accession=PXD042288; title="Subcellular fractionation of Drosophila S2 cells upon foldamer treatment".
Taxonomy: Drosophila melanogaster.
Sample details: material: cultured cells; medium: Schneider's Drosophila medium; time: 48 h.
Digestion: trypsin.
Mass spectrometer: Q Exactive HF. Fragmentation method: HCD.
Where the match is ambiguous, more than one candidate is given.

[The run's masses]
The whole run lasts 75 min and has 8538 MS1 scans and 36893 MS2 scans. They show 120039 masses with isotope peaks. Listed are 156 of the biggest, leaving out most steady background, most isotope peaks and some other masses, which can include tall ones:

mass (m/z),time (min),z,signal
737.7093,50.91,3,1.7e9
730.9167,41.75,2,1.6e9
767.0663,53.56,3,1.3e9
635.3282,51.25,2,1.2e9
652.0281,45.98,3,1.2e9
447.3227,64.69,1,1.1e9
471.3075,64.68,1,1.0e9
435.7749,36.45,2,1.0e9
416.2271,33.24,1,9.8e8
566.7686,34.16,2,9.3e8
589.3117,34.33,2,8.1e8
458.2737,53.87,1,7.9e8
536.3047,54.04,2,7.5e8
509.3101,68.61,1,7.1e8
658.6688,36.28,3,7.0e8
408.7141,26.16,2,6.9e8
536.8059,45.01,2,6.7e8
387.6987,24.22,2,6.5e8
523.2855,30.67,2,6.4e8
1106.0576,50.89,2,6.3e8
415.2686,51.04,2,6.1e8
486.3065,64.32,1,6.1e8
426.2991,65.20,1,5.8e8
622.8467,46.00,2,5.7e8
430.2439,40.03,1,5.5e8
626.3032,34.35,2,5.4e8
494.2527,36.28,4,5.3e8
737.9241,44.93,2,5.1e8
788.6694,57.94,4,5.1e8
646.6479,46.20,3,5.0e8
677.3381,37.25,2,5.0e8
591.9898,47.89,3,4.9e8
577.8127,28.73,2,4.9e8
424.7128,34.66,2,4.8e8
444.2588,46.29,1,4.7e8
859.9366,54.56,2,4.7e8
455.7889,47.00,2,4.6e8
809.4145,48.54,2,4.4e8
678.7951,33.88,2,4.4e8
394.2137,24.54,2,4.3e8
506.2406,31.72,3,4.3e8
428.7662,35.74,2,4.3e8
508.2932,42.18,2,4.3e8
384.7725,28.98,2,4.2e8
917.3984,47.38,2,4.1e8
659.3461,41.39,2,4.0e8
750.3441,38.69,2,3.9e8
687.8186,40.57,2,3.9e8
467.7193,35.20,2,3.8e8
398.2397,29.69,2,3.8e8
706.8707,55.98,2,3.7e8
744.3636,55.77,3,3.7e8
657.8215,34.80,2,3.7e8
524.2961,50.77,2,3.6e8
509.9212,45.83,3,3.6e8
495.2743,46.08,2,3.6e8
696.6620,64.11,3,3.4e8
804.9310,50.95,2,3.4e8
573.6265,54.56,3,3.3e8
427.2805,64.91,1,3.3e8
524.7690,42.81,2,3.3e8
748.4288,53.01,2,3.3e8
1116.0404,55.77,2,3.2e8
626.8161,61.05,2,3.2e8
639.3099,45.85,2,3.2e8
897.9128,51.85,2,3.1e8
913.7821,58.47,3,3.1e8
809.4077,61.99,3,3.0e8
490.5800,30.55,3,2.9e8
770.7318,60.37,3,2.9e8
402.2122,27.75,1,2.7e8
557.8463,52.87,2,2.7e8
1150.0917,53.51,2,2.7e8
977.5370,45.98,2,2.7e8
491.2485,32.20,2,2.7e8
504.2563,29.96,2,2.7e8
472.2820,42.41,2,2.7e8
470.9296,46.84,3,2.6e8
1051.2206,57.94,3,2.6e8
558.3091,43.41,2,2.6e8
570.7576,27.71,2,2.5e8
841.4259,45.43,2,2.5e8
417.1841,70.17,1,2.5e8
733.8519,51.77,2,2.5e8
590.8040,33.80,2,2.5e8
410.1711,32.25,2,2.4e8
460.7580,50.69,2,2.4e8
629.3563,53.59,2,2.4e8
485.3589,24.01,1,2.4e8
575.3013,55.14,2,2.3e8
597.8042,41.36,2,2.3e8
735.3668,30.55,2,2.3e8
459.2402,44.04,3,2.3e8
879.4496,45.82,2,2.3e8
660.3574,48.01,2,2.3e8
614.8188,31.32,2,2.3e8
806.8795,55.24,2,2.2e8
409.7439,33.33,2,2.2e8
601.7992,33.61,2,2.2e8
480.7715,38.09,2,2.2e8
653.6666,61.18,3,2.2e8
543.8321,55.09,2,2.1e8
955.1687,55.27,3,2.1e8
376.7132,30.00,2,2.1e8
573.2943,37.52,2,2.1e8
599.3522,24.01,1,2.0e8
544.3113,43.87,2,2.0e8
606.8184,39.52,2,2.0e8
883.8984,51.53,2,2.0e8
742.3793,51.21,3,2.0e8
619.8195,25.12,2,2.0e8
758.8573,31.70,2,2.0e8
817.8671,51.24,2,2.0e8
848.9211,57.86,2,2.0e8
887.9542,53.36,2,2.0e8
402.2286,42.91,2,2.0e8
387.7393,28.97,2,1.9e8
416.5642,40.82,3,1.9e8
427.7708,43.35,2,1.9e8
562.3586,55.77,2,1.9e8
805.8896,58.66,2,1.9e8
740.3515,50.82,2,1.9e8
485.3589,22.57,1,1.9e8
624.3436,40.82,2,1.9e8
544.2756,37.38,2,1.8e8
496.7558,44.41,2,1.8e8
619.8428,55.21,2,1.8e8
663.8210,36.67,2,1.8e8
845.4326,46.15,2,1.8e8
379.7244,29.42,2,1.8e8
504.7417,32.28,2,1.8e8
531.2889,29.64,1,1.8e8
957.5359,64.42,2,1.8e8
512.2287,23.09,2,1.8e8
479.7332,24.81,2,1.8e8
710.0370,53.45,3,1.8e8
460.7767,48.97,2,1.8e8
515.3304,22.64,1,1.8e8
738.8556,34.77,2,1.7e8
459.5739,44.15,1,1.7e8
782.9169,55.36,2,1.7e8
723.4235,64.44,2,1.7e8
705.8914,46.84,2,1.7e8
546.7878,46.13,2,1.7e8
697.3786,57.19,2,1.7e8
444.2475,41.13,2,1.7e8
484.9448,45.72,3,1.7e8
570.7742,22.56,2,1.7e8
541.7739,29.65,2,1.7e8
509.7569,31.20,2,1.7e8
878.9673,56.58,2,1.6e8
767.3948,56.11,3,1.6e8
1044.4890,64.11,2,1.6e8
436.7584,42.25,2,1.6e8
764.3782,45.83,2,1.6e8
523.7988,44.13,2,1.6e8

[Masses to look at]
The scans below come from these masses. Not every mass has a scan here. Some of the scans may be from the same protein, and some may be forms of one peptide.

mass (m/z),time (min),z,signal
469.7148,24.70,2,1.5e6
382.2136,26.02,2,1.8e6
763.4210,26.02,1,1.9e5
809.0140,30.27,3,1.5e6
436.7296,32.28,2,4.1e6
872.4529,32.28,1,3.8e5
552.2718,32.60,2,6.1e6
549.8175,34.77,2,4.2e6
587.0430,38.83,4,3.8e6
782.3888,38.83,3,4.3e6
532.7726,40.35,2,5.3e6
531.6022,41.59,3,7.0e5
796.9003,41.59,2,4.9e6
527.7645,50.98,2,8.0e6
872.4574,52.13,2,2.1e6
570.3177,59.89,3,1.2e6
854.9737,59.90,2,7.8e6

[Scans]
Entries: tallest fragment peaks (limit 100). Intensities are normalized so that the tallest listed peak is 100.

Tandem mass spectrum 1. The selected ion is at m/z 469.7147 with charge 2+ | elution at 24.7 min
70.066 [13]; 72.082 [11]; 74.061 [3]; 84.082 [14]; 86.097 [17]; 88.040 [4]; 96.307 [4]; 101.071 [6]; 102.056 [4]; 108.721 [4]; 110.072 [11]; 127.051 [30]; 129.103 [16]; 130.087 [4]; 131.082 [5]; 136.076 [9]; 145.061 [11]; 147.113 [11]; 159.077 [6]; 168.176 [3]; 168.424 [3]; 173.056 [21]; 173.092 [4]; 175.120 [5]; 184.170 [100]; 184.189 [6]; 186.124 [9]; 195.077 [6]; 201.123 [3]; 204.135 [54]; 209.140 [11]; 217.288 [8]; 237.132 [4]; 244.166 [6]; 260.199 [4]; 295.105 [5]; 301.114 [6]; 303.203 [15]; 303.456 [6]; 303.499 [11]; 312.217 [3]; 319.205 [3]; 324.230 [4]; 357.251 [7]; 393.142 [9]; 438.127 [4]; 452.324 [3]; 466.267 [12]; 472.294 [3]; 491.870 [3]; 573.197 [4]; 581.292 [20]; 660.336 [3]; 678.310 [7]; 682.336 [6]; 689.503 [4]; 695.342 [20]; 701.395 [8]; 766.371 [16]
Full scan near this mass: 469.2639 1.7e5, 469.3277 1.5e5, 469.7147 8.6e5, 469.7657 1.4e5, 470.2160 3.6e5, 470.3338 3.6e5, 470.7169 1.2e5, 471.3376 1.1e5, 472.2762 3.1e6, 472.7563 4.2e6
Leading candidate: GDANDYVGK - 99%
From: Glutamate synthase [NADH] (Glts, M9NFH8)
Labelled peaks: 204.14: y2, 173.06: b2, 695.34: y6, 581.29: y5, 129.10: y1-H2O, 766.37: y7, 303.20: y3, 84.08: imm. K-NH3, 466.27: y4, 72.08: imm. V, 147.11: y1, 145.06: a2, 136.08: imm. Y, 186.12: y2-H2O, 393.14: internal NDY, 678.31: y6-NH3, 301.11: internal DAN, 130.09: y1-NH3, 88.04: imm. D

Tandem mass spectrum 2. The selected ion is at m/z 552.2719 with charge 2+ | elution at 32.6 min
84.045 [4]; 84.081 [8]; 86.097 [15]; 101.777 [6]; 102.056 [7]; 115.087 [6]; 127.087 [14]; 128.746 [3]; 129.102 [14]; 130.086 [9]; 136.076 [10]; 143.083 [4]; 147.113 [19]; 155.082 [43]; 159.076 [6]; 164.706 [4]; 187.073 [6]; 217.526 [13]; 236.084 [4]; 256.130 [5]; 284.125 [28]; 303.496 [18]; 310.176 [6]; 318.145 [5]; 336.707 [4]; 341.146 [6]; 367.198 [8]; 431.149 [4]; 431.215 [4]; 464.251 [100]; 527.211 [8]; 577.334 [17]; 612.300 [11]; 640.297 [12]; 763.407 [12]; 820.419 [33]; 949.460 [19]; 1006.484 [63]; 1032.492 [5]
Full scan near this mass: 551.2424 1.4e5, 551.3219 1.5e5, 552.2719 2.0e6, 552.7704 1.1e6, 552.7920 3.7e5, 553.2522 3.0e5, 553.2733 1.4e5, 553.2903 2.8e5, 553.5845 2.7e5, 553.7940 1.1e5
Leading candidate: PGEGGELPGYK - 99%
From: Glutamate synthase [NADH] (Glts, M9NFH8)
Labelled peaks: 464.25: y4, 1006.48: y10, 155.08: b2, 820.42: y8, 284.13: b3, 147.11: y1, 949.46: y9, 577.33: y5, 86.10: imm. L/I, 129.10: y1-H2O, 127.09: a2, 640.30: b7, 763.41: y7, 612.30: a7, 136.08: imm. Y, 130.09: y1-NH3, 84.08: imm. K-NH3, 527.21: b6, 367.20: y3, 102.06: imm. E, 187.07: internal GE, 310.18: y2, 159.08: internal GE-CO, 341.15: b4, 256.13: a3, 318.15: internal PGY, 84.05: imm. E-H2O

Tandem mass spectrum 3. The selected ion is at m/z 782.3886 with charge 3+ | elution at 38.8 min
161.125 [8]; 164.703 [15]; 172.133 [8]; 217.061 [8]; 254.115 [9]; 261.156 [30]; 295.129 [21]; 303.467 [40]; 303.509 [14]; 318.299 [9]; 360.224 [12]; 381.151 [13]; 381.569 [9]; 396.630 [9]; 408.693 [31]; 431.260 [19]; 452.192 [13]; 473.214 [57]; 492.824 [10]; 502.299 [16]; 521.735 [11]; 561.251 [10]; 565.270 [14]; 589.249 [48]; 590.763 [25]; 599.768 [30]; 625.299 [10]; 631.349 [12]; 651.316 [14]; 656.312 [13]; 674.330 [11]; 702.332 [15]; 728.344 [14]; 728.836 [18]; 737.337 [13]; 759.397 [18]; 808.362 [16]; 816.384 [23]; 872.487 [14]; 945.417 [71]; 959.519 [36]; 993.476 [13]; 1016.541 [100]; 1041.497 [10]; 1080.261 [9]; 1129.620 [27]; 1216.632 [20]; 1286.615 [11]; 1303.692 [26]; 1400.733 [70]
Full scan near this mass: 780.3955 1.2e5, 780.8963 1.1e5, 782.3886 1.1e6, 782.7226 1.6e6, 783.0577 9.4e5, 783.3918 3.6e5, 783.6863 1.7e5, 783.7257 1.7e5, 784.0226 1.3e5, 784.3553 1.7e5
Leading candidate: HGGEAHINEPSSIGSLQEAAVNK - 99%
From: Glutamate synthase [NADH] (Glts, M9NFH8)
Labelled peaks: 1016.54: y10, 945.42: b9, 1400.73: y14, 473.21: b9 2+, 589.25: b6, 959.52: y9, 408.69: b8 2+, 599.77: b12-H2O 2+, 261.16: y2, 1129.62: y11, 1303.69: y13, 816.38: b8, 295.13: b6 2+, 1216.63: y12, 431.26: y4, 759.40: y7, 728.84: b15-NH3 2+, 502.30: y5, 702.33: b7, 872.49: y8, 728.34: b15-H2O 2+, 452.19: b5, 381.15: b4, 656.31: b13-H2O 2+, 993.48: b20 2+, 737.34: b15 2+, 360.22: y3, 631.35: y6, 521.74: b10 2+, 561.25: a6

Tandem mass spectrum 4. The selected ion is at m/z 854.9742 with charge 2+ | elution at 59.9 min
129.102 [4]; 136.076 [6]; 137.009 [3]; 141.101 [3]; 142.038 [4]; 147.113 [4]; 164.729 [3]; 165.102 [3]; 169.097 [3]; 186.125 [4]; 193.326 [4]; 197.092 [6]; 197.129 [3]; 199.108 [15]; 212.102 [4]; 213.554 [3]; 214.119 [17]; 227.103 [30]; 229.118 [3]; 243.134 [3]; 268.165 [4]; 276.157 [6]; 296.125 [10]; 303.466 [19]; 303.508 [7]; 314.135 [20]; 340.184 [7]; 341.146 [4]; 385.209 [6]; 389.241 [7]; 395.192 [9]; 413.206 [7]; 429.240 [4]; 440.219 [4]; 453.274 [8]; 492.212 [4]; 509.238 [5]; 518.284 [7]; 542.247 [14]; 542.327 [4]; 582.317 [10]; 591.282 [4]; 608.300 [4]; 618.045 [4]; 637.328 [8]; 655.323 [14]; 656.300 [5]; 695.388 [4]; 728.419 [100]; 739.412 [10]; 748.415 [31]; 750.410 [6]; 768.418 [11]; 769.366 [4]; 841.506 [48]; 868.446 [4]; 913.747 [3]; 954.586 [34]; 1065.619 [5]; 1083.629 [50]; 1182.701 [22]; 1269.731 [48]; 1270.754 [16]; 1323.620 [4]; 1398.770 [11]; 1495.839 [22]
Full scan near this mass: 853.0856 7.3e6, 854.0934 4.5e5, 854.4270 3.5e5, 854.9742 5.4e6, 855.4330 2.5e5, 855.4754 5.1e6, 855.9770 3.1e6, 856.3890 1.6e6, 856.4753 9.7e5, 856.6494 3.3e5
Leading candidate: VNPESVELLPLEIEK - 99%
From: Glutamate synthase [NADH] (Glts, M9NFH8)
Labelled peaks: 728.42: y6, 1083.63: y9, 841.51: y7, 1269.73: y11, 954.59: y8, 748.42: y13 2+, 227.10: internal PE, 1182.70: y10, 1495.84: y13, 314.14: internal PES, 214.12: b2, 199.11: internal PE-CO, 542.25: internal PESVE, 1398.77: y12, 296.13: internal PES-H2O, 582.32: internal PLEIE, 739.41: y13-H2O 2+, 453.27: internal ELLP, 389.24: y3, 518.28: y4, 413.21: internal PESV, 276.16: y2, 197.09: b2-NH3, 1065.62: y9-H2O, 509.24: b5-H2O, 147.11: y1, 186.13: a2, 868.45: b8, 542.33: y9 2+, 212.10: internal NP, 341.15: internal NPE, 440.22: b4, 129.10: y1-H2O, 608.30: b6-H2O, 229.12: internal VE, 243.13: internal EL

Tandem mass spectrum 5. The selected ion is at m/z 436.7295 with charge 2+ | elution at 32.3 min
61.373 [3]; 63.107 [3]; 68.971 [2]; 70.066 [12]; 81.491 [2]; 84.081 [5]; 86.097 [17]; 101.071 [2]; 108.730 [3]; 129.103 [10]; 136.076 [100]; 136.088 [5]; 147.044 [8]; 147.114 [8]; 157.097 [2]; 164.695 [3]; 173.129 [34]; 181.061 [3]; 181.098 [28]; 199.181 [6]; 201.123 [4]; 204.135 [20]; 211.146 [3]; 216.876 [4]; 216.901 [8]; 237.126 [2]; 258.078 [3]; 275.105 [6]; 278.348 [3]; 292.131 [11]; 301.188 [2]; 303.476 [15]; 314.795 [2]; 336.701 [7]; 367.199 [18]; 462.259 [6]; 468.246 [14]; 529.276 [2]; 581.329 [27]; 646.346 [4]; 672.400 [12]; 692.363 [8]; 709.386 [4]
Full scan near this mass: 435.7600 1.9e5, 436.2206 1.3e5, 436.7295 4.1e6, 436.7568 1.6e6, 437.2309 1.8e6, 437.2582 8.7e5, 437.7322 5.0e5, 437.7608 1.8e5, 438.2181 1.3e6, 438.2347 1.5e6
Leading candidate: YQLTYGK - 99%
From: Glutamate synthase [NADH] (Glts, M9NFH8)
Labelled peaks: 136.08: imm. Y, 581.33: y5, 204.14: y2, 367.20: y3, 86.10: imm. L/I, 468.25: y4, 292.13: b2, 129.10: y1-H2O, 147.11: y1, 692.36: y6-NH3, 275.11: b2-NH3, 84.08: imm. K-NH3, 709.39: y6, 101.07: imm. Q

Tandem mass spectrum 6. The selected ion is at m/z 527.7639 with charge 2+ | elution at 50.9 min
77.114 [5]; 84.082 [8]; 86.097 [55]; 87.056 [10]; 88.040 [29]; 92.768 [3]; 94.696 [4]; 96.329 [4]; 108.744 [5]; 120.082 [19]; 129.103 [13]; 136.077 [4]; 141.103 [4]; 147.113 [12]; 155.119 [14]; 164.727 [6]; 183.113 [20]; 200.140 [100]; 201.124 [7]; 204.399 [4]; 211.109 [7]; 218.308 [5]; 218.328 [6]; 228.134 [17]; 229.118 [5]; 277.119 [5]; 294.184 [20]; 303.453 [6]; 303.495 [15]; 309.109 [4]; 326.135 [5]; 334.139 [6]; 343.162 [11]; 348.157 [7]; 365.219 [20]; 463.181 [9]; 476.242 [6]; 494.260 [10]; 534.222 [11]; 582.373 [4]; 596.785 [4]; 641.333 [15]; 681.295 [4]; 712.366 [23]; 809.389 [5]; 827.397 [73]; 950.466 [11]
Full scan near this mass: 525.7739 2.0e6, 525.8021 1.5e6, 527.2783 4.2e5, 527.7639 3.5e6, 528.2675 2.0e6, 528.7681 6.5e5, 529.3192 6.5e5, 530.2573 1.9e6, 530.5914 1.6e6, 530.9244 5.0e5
Leading candidate: NLDAFEAFK - 99%
From: Glutamate synthase [NADH] (Glts, M9NFH8)
Labelled peaks: 200.14: a2, 827.40: y7, 86.10: imm. L/I, 88.04: imm. D, 712.37: y6, 365.22: y3, 294.18: y2, 120.08: imm. F, 228.13: b2, 641.33: y5, 129.10: y1-H2O, 147.11: y1, 343.16: b3, 494.26: y4, 87.06: a1, 463.18: internal DAFE, 84.08: imm. K-NH3, 211.11: b2-NH3, 348.16: internal AFE, 201.12: internal LD-CO, 334.14: internal DAF, 809.39: y7-H2O, 326.14: b3-NH3, 277.12: internal FE, 229.12: internal LD

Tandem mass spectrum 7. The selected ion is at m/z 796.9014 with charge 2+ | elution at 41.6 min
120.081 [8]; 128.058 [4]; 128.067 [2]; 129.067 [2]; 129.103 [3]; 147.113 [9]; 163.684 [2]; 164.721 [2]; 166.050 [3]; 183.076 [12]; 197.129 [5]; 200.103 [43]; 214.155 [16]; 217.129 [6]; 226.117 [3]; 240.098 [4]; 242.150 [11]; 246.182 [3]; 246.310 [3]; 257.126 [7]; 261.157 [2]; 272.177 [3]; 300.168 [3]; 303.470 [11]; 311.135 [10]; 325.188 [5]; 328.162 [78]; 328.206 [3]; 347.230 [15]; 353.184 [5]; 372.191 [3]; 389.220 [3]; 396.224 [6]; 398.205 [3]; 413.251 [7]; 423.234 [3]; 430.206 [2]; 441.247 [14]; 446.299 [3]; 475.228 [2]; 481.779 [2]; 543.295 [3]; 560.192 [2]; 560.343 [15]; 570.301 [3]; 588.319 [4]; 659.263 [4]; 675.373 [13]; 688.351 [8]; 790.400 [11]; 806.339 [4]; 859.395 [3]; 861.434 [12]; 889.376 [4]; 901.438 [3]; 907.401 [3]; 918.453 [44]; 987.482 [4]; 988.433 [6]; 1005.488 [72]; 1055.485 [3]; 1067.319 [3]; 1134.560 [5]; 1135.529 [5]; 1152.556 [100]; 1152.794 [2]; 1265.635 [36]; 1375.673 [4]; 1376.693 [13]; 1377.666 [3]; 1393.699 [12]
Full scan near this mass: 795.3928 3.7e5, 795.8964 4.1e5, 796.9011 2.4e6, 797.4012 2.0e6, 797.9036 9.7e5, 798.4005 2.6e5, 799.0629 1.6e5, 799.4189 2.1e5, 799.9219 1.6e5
Leading candidate: AQQIFSGADDNVTVK - 99%
From: Glutamate synthase [NADH] (Glts, M9NFH8)
Labelled peaks: 1152.56: y11, 328.16: b3, 1005.49: y10, 918.45: y9, 200.10: b2, 1265.64: y12, 214.16: internal QI-CO, 560.34: y5, 347.23: y3, 441.25: b4, 675.37: y6, 183.08: b2-NH3, 1393.70: y13, 861.43: y8, 790.40: y7, 242.15: internal QI, 311.14: b3-NH3, 147.11: y1, 120.08: imm. F, 688.35: y13-H2O 2+, 257.13: internal QQ, 413.25: a4, 1135.53: y11-NH3, 987.48: y10-H2O, 588.32: b5, 389.22: internal QIF, 570.30: b5-H2O, 300.17: a3, 129.10: y1-H2O, 423.23: b4-H2O, 446.30: y4, 246.18: y2, 129.07: internal GA

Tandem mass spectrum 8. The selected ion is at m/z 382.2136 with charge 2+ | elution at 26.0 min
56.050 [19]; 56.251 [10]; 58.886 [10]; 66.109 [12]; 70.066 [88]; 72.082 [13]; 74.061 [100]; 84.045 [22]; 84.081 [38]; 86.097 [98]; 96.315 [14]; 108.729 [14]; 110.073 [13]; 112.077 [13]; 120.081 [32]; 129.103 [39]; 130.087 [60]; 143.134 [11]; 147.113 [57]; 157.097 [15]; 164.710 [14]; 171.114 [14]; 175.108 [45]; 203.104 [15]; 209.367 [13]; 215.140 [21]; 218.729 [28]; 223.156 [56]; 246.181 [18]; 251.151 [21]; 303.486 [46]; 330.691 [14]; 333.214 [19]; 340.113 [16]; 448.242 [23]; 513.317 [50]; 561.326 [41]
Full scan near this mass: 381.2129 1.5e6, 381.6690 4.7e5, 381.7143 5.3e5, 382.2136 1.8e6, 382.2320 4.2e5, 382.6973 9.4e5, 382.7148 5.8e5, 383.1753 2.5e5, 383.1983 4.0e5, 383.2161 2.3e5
Leading candidate: TTLDSVK - 99%
From: Glutamate synthase [NADH] (Glts, M9NFH8)
Labelled peaks: 74.06: a1, 86.10: imm. L/I, 130.09: y1-NH3, 147.11: y1, 175.11: a2, 561.33: y5, 129.10: y1-H2O, 84.08: imm. K-NH3, 448.24: y4, 215.14: internal TL, 333.21: y3, 246.18: y2, 203.10: b2, 72.08: imm. V

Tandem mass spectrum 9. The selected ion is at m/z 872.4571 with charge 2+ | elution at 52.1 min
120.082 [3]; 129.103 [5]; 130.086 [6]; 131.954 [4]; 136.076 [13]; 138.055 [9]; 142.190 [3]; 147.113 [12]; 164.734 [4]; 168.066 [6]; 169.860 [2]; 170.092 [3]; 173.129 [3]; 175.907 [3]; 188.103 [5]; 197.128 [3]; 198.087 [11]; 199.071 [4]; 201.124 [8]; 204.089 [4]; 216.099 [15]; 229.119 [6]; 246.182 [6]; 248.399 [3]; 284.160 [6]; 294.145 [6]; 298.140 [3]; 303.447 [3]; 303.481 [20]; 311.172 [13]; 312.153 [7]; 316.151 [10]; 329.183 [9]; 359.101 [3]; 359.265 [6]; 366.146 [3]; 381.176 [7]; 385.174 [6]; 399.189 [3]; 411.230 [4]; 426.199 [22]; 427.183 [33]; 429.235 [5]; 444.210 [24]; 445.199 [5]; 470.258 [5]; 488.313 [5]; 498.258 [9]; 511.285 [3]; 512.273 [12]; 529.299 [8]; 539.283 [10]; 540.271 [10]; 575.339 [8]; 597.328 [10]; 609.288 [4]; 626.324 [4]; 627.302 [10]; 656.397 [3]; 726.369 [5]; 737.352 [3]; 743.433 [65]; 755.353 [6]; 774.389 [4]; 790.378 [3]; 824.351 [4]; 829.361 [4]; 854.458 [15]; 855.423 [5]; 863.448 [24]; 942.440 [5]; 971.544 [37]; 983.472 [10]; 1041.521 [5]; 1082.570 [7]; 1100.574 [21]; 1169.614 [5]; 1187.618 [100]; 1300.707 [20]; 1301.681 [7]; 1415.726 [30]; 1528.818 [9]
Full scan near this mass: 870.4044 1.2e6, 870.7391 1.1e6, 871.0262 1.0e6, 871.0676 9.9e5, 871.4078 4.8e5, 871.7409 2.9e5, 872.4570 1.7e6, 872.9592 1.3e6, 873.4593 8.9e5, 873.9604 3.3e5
Leading candidate: QSIDISEVEPASEIVK - 99%
From: Glutamate synthase [NADH] (Glts, M9NFH8)
Labelled peaks: 1187.62: y11, 743.43: y7, 971.54: y9, 427.18: b4-NH3, 1415.73: y13, 444.21: b4, 863.45: precursor-H2O 2+, 426.20: b4-H2O, 1100.57: y10, 1300.71: y12, 216.10: b2, 854.46: y8-H2O, 311.17: b3-H2O, 147.11: y1, 198.09: b2-H2O, 539.28: b5-H2O, 983.47: b9-H2O, 316.15: internal SID, 540.27: b5-NH3, 597.33: internal PASEIV, 627.30: b6-NH3, 1528.82: y14, 329.18: b3, 498.26: internal PASEI, 201.12: internal SI, 575.34: y5, 312.15: b3-NH3, 1082.57: y10-H2O, 229.12: internal ID, 359.27: y3, 755.35: b7-H2O, 246.18: y2, 385.17: internal EPAS, 130.09: y1-NH3, 429.24: internal SIDI, 488.31: y4, 855.42: b8-NH3, 1169.61: y11-H2O, 129.10: y1-H2O, 188.10: a2, 626.32: b6-H2O, 199.07: b2-NH3, 298.14: internal EPA, 173.13: internal SI-CO

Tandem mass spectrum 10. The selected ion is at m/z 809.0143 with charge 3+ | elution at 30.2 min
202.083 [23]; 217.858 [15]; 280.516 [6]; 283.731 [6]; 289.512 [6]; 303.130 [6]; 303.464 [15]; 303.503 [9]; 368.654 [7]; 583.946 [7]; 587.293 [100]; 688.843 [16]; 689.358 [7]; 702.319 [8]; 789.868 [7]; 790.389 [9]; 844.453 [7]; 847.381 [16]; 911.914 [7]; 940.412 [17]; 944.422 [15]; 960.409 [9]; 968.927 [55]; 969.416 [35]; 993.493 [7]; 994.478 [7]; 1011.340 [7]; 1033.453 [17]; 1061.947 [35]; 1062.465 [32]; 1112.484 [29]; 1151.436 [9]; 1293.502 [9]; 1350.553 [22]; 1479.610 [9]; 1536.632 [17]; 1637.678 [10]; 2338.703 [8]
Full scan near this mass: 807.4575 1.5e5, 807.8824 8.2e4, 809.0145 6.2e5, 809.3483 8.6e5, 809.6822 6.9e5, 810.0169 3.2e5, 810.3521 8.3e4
Leading candidate: SNTGEGGEDSDRYLNQDPNNSR - 99%
From: Glutamate synthase [NADH] (Glts, M9NFH8)
Labelled peaks: 587.29: y5, 968.93: y17 2+, 1061.95: y19 2+, 1112.48: y20 2+, 202.08: b2, 940.41: y16 2+, 1033.45: y18 2+, 688.84: y11 2+, 847.38: y14 2+, 944.42: y8, 960.41: y17-NH3 2+, 702.32: y6, 911.91: y15 2+, 789.87: y13 2+, 303.13: b3

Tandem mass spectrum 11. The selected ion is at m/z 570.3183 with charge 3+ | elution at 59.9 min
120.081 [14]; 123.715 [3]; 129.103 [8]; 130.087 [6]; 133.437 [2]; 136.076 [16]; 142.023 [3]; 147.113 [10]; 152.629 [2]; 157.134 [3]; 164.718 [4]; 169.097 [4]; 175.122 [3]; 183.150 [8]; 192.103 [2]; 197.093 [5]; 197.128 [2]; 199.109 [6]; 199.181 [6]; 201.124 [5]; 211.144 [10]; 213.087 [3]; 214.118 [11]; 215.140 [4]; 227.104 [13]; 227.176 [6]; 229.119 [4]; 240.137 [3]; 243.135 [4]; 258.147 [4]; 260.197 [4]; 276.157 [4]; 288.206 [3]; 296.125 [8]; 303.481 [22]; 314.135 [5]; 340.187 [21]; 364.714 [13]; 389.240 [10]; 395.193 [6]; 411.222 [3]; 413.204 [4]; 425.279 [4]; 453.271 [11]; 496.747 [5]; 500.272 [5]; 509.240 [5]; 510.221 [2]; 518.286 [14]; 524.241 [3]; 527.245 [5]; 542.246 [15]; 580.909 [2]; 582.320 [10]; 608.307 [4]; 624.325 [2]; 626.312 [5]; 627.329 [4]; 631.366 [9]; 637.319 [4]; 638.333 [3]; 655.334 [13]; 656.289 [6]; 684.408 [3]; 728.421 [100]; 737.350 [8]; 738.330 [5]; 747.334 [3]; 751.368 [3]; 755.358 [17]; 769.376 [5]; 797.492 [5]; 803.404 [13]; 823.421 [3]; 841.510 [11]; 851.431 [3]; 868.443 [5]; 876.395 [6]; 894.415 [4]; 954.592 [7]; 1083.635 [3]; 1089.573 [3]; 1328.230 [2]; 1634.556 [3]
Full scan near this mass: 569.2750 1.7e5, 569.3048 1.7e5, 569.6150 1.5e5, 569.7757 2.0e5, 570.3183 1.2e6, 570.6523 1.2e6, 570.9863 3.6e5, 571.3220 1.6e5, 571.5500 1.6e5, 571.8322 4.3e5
Same neutral mass as scan 4, at another charge and at about the same time. Recurring here: scan 4's y1, y2, y3, y4, y6, y7, y8 and y9.
Leading candidate: VNPESVELLPLEIEK - 99%
From: Glutamate synthase [NADH] (Glts, M9NFH8)
Labelled peaks: 728.42: y6, 340.19: internal PLE, 755.36: b7, 542.25: internal PESVE, 518.29: y4, 227.10: internal PE, 655.33: internal PESVEL, 364.71: y6 2+, 453.27: internal ELLP, 214.12: b2, 841.51: y7, 211.14: internal LP, 147.11: y1, 389.24: y3, 631.37: y5, 129.10: y1-H2O, 183.15: internal LP-CO, 737.35: b7-H2O, 296.13: internal PES-H2O, 954.59: y8, 227.18: internal LL, 199.18: internal LL-CO, 199.11: internal PE-CO, 130.09: y1-NH3, 314.14: internal PES, 197.09: b2-NH3, 868.44: b8, 626.31: b6, 527.25: b5, 500.27: y4-H2O, 738.33: b7-NH3, 509.24: b5-H2O, 201.12: internal VE-CO, 215.14: internal EL-CO, 276.16: y2, 229.12: internal VE, 413.20: internal PESV, 258.15: y2-H2O, 608.31: b6-H2O, 243.14: internal EL, 1083.64: y9, 510.22: b5-NH3

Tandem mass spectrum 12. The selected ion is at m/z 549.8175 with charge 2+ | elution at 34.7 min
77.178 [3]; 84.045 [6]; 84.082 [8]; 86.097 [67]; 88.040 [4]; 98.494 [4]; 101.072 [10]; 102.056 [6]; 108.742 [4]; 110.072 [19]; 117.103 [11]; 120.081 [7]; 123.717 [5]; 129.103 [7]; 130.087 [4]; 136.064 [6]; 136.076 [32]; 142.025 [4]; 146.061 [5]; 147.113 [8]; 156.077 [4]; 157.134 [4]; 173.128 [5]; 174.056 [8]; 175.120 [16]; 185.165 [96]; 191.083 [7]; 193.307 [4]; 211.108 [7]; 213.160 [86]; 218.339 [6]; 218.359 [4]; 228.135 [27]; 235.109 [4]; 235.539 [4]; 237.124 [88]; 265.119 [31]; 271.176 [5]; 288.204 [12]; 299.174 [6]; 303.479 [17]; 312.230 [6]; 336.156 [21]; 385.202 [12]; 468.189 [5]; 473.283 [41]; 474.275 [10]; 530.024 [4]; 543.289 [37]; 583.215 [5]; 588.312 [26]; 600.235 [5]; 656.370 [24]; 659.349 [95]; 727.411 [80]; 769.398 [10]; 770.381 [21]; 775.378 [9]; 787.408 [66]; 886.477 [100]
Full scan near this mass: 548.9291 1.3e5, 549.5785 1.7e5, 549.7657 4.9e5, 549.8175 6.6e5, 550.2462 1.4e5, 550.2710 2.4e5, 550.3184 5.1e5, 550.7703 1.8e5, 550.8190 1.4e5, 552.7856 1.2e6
Leading candidate: VIVQADGQLR - 99%
From: Glutamate synthase [NADH] (Glts, M9NFH8)
Labelled peaks: 886.48: y8, 185.17: a2, 659.35: y6, 213.16: b2, 86.10: imm. L/I, 787.41: y7, 473.28: y4, 228.14: internal VQ, 588.31: y5, 770.38: y7-NH3, 175.12: y1, 288.20: y2, 385.20: y7-H2O 2+, 769.40: y7-H2O, 101.07: imm. Q, 312.23: b3, 84.05: imm. Q-NH3, 299.17: internal VQA, 271.18: y2-NH3, 88.04: imm. D

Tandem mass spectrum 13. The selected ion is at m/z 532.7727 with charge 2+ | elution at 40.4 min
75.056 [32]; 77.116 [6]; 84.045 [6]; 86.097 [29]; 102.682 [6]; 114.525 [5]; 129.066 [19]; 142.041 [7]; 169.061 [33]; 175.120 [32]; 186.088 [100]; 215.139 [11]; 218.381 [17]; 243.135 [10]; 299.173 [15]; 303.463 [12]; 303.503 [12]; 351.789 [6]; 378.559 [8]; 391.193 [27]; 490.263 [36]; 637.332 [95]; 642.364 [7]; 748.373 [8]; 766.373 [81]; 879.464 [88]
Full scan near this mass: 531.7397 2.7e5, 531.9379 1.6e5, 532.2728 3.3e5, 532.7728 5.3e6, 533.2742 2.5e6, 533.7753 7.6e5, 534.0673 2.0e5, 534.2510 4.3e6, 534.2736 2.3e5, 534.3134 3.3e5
Leading candidate: GQLEFVTDR - 99%
From: Glutamate synthase [NADH] (Glts, M9NFH8)
Labelled peaks: 186.09: b2, 637.33: y5, 879.46: y7, 766.37: y6, 490.26: y4, 169.06: b2-NH3, 175.12: y1, 86.10: imm. L/I, 391.19: y3, 299.17: b3, 215.14: internal LE-CO, 243.14: internal LE, 748.37: y6-H2O, 84.05: imm. E-H2O

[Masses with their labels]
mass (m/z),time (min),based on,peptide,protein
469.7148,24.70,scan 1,GDANDYVGK,Glts
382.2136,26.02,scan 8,TTLDSVK,Glts
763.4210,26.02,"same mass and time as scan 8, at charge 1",TTLDSVK,Glts
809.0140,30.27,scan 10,SNTGEGGEDSDRYLNQDPNNSR,Glts
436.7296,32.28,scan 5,YQLTYGK,Glts
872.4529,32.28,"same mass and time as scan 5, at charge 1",YQLTYGK,Glts
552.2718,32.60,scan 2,PGEGGELPGYK,Glts
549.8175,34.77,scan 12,VIVQADGQLR,Glts
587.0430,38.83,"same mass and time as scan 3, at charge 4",HGGEAHINEPSSIGSLQEAAVNK,Glts
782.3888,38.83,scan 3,HGGEAHINEPSSIGSLQEAAVNK,Glts
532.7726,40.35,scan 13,GQLEFVTDR,Glts
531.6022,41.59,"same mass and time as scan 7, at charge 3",AQQIFSGADDNVTVK,Glts
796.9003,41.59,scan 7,AQQIFSGADDNVTVK,Glts
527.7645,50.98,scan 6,NLDAFEAFK,Glts
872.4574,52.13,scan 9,QSIDISEVEPASEIVK,Glts
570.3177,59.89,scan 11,VNPESVELLPLEIEK,Glts
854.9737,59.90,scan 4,VNPESVELLPLEIEK,Glts

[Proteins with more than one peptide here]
- Scans 1, 2, 3, 4, 5, 6, 7, 8, 9, 10, 11, 12 and 13: 12 peptides of Glutamate synthase [NADH] (Glts, M9NFH8). These scans cover residues 859-865, 883-914, 916-922, 928-952, 983-1004, 1039-1049, 1166-1175, 1323-1337, 1396-1404 and 1511-1525 of its 2115 residues.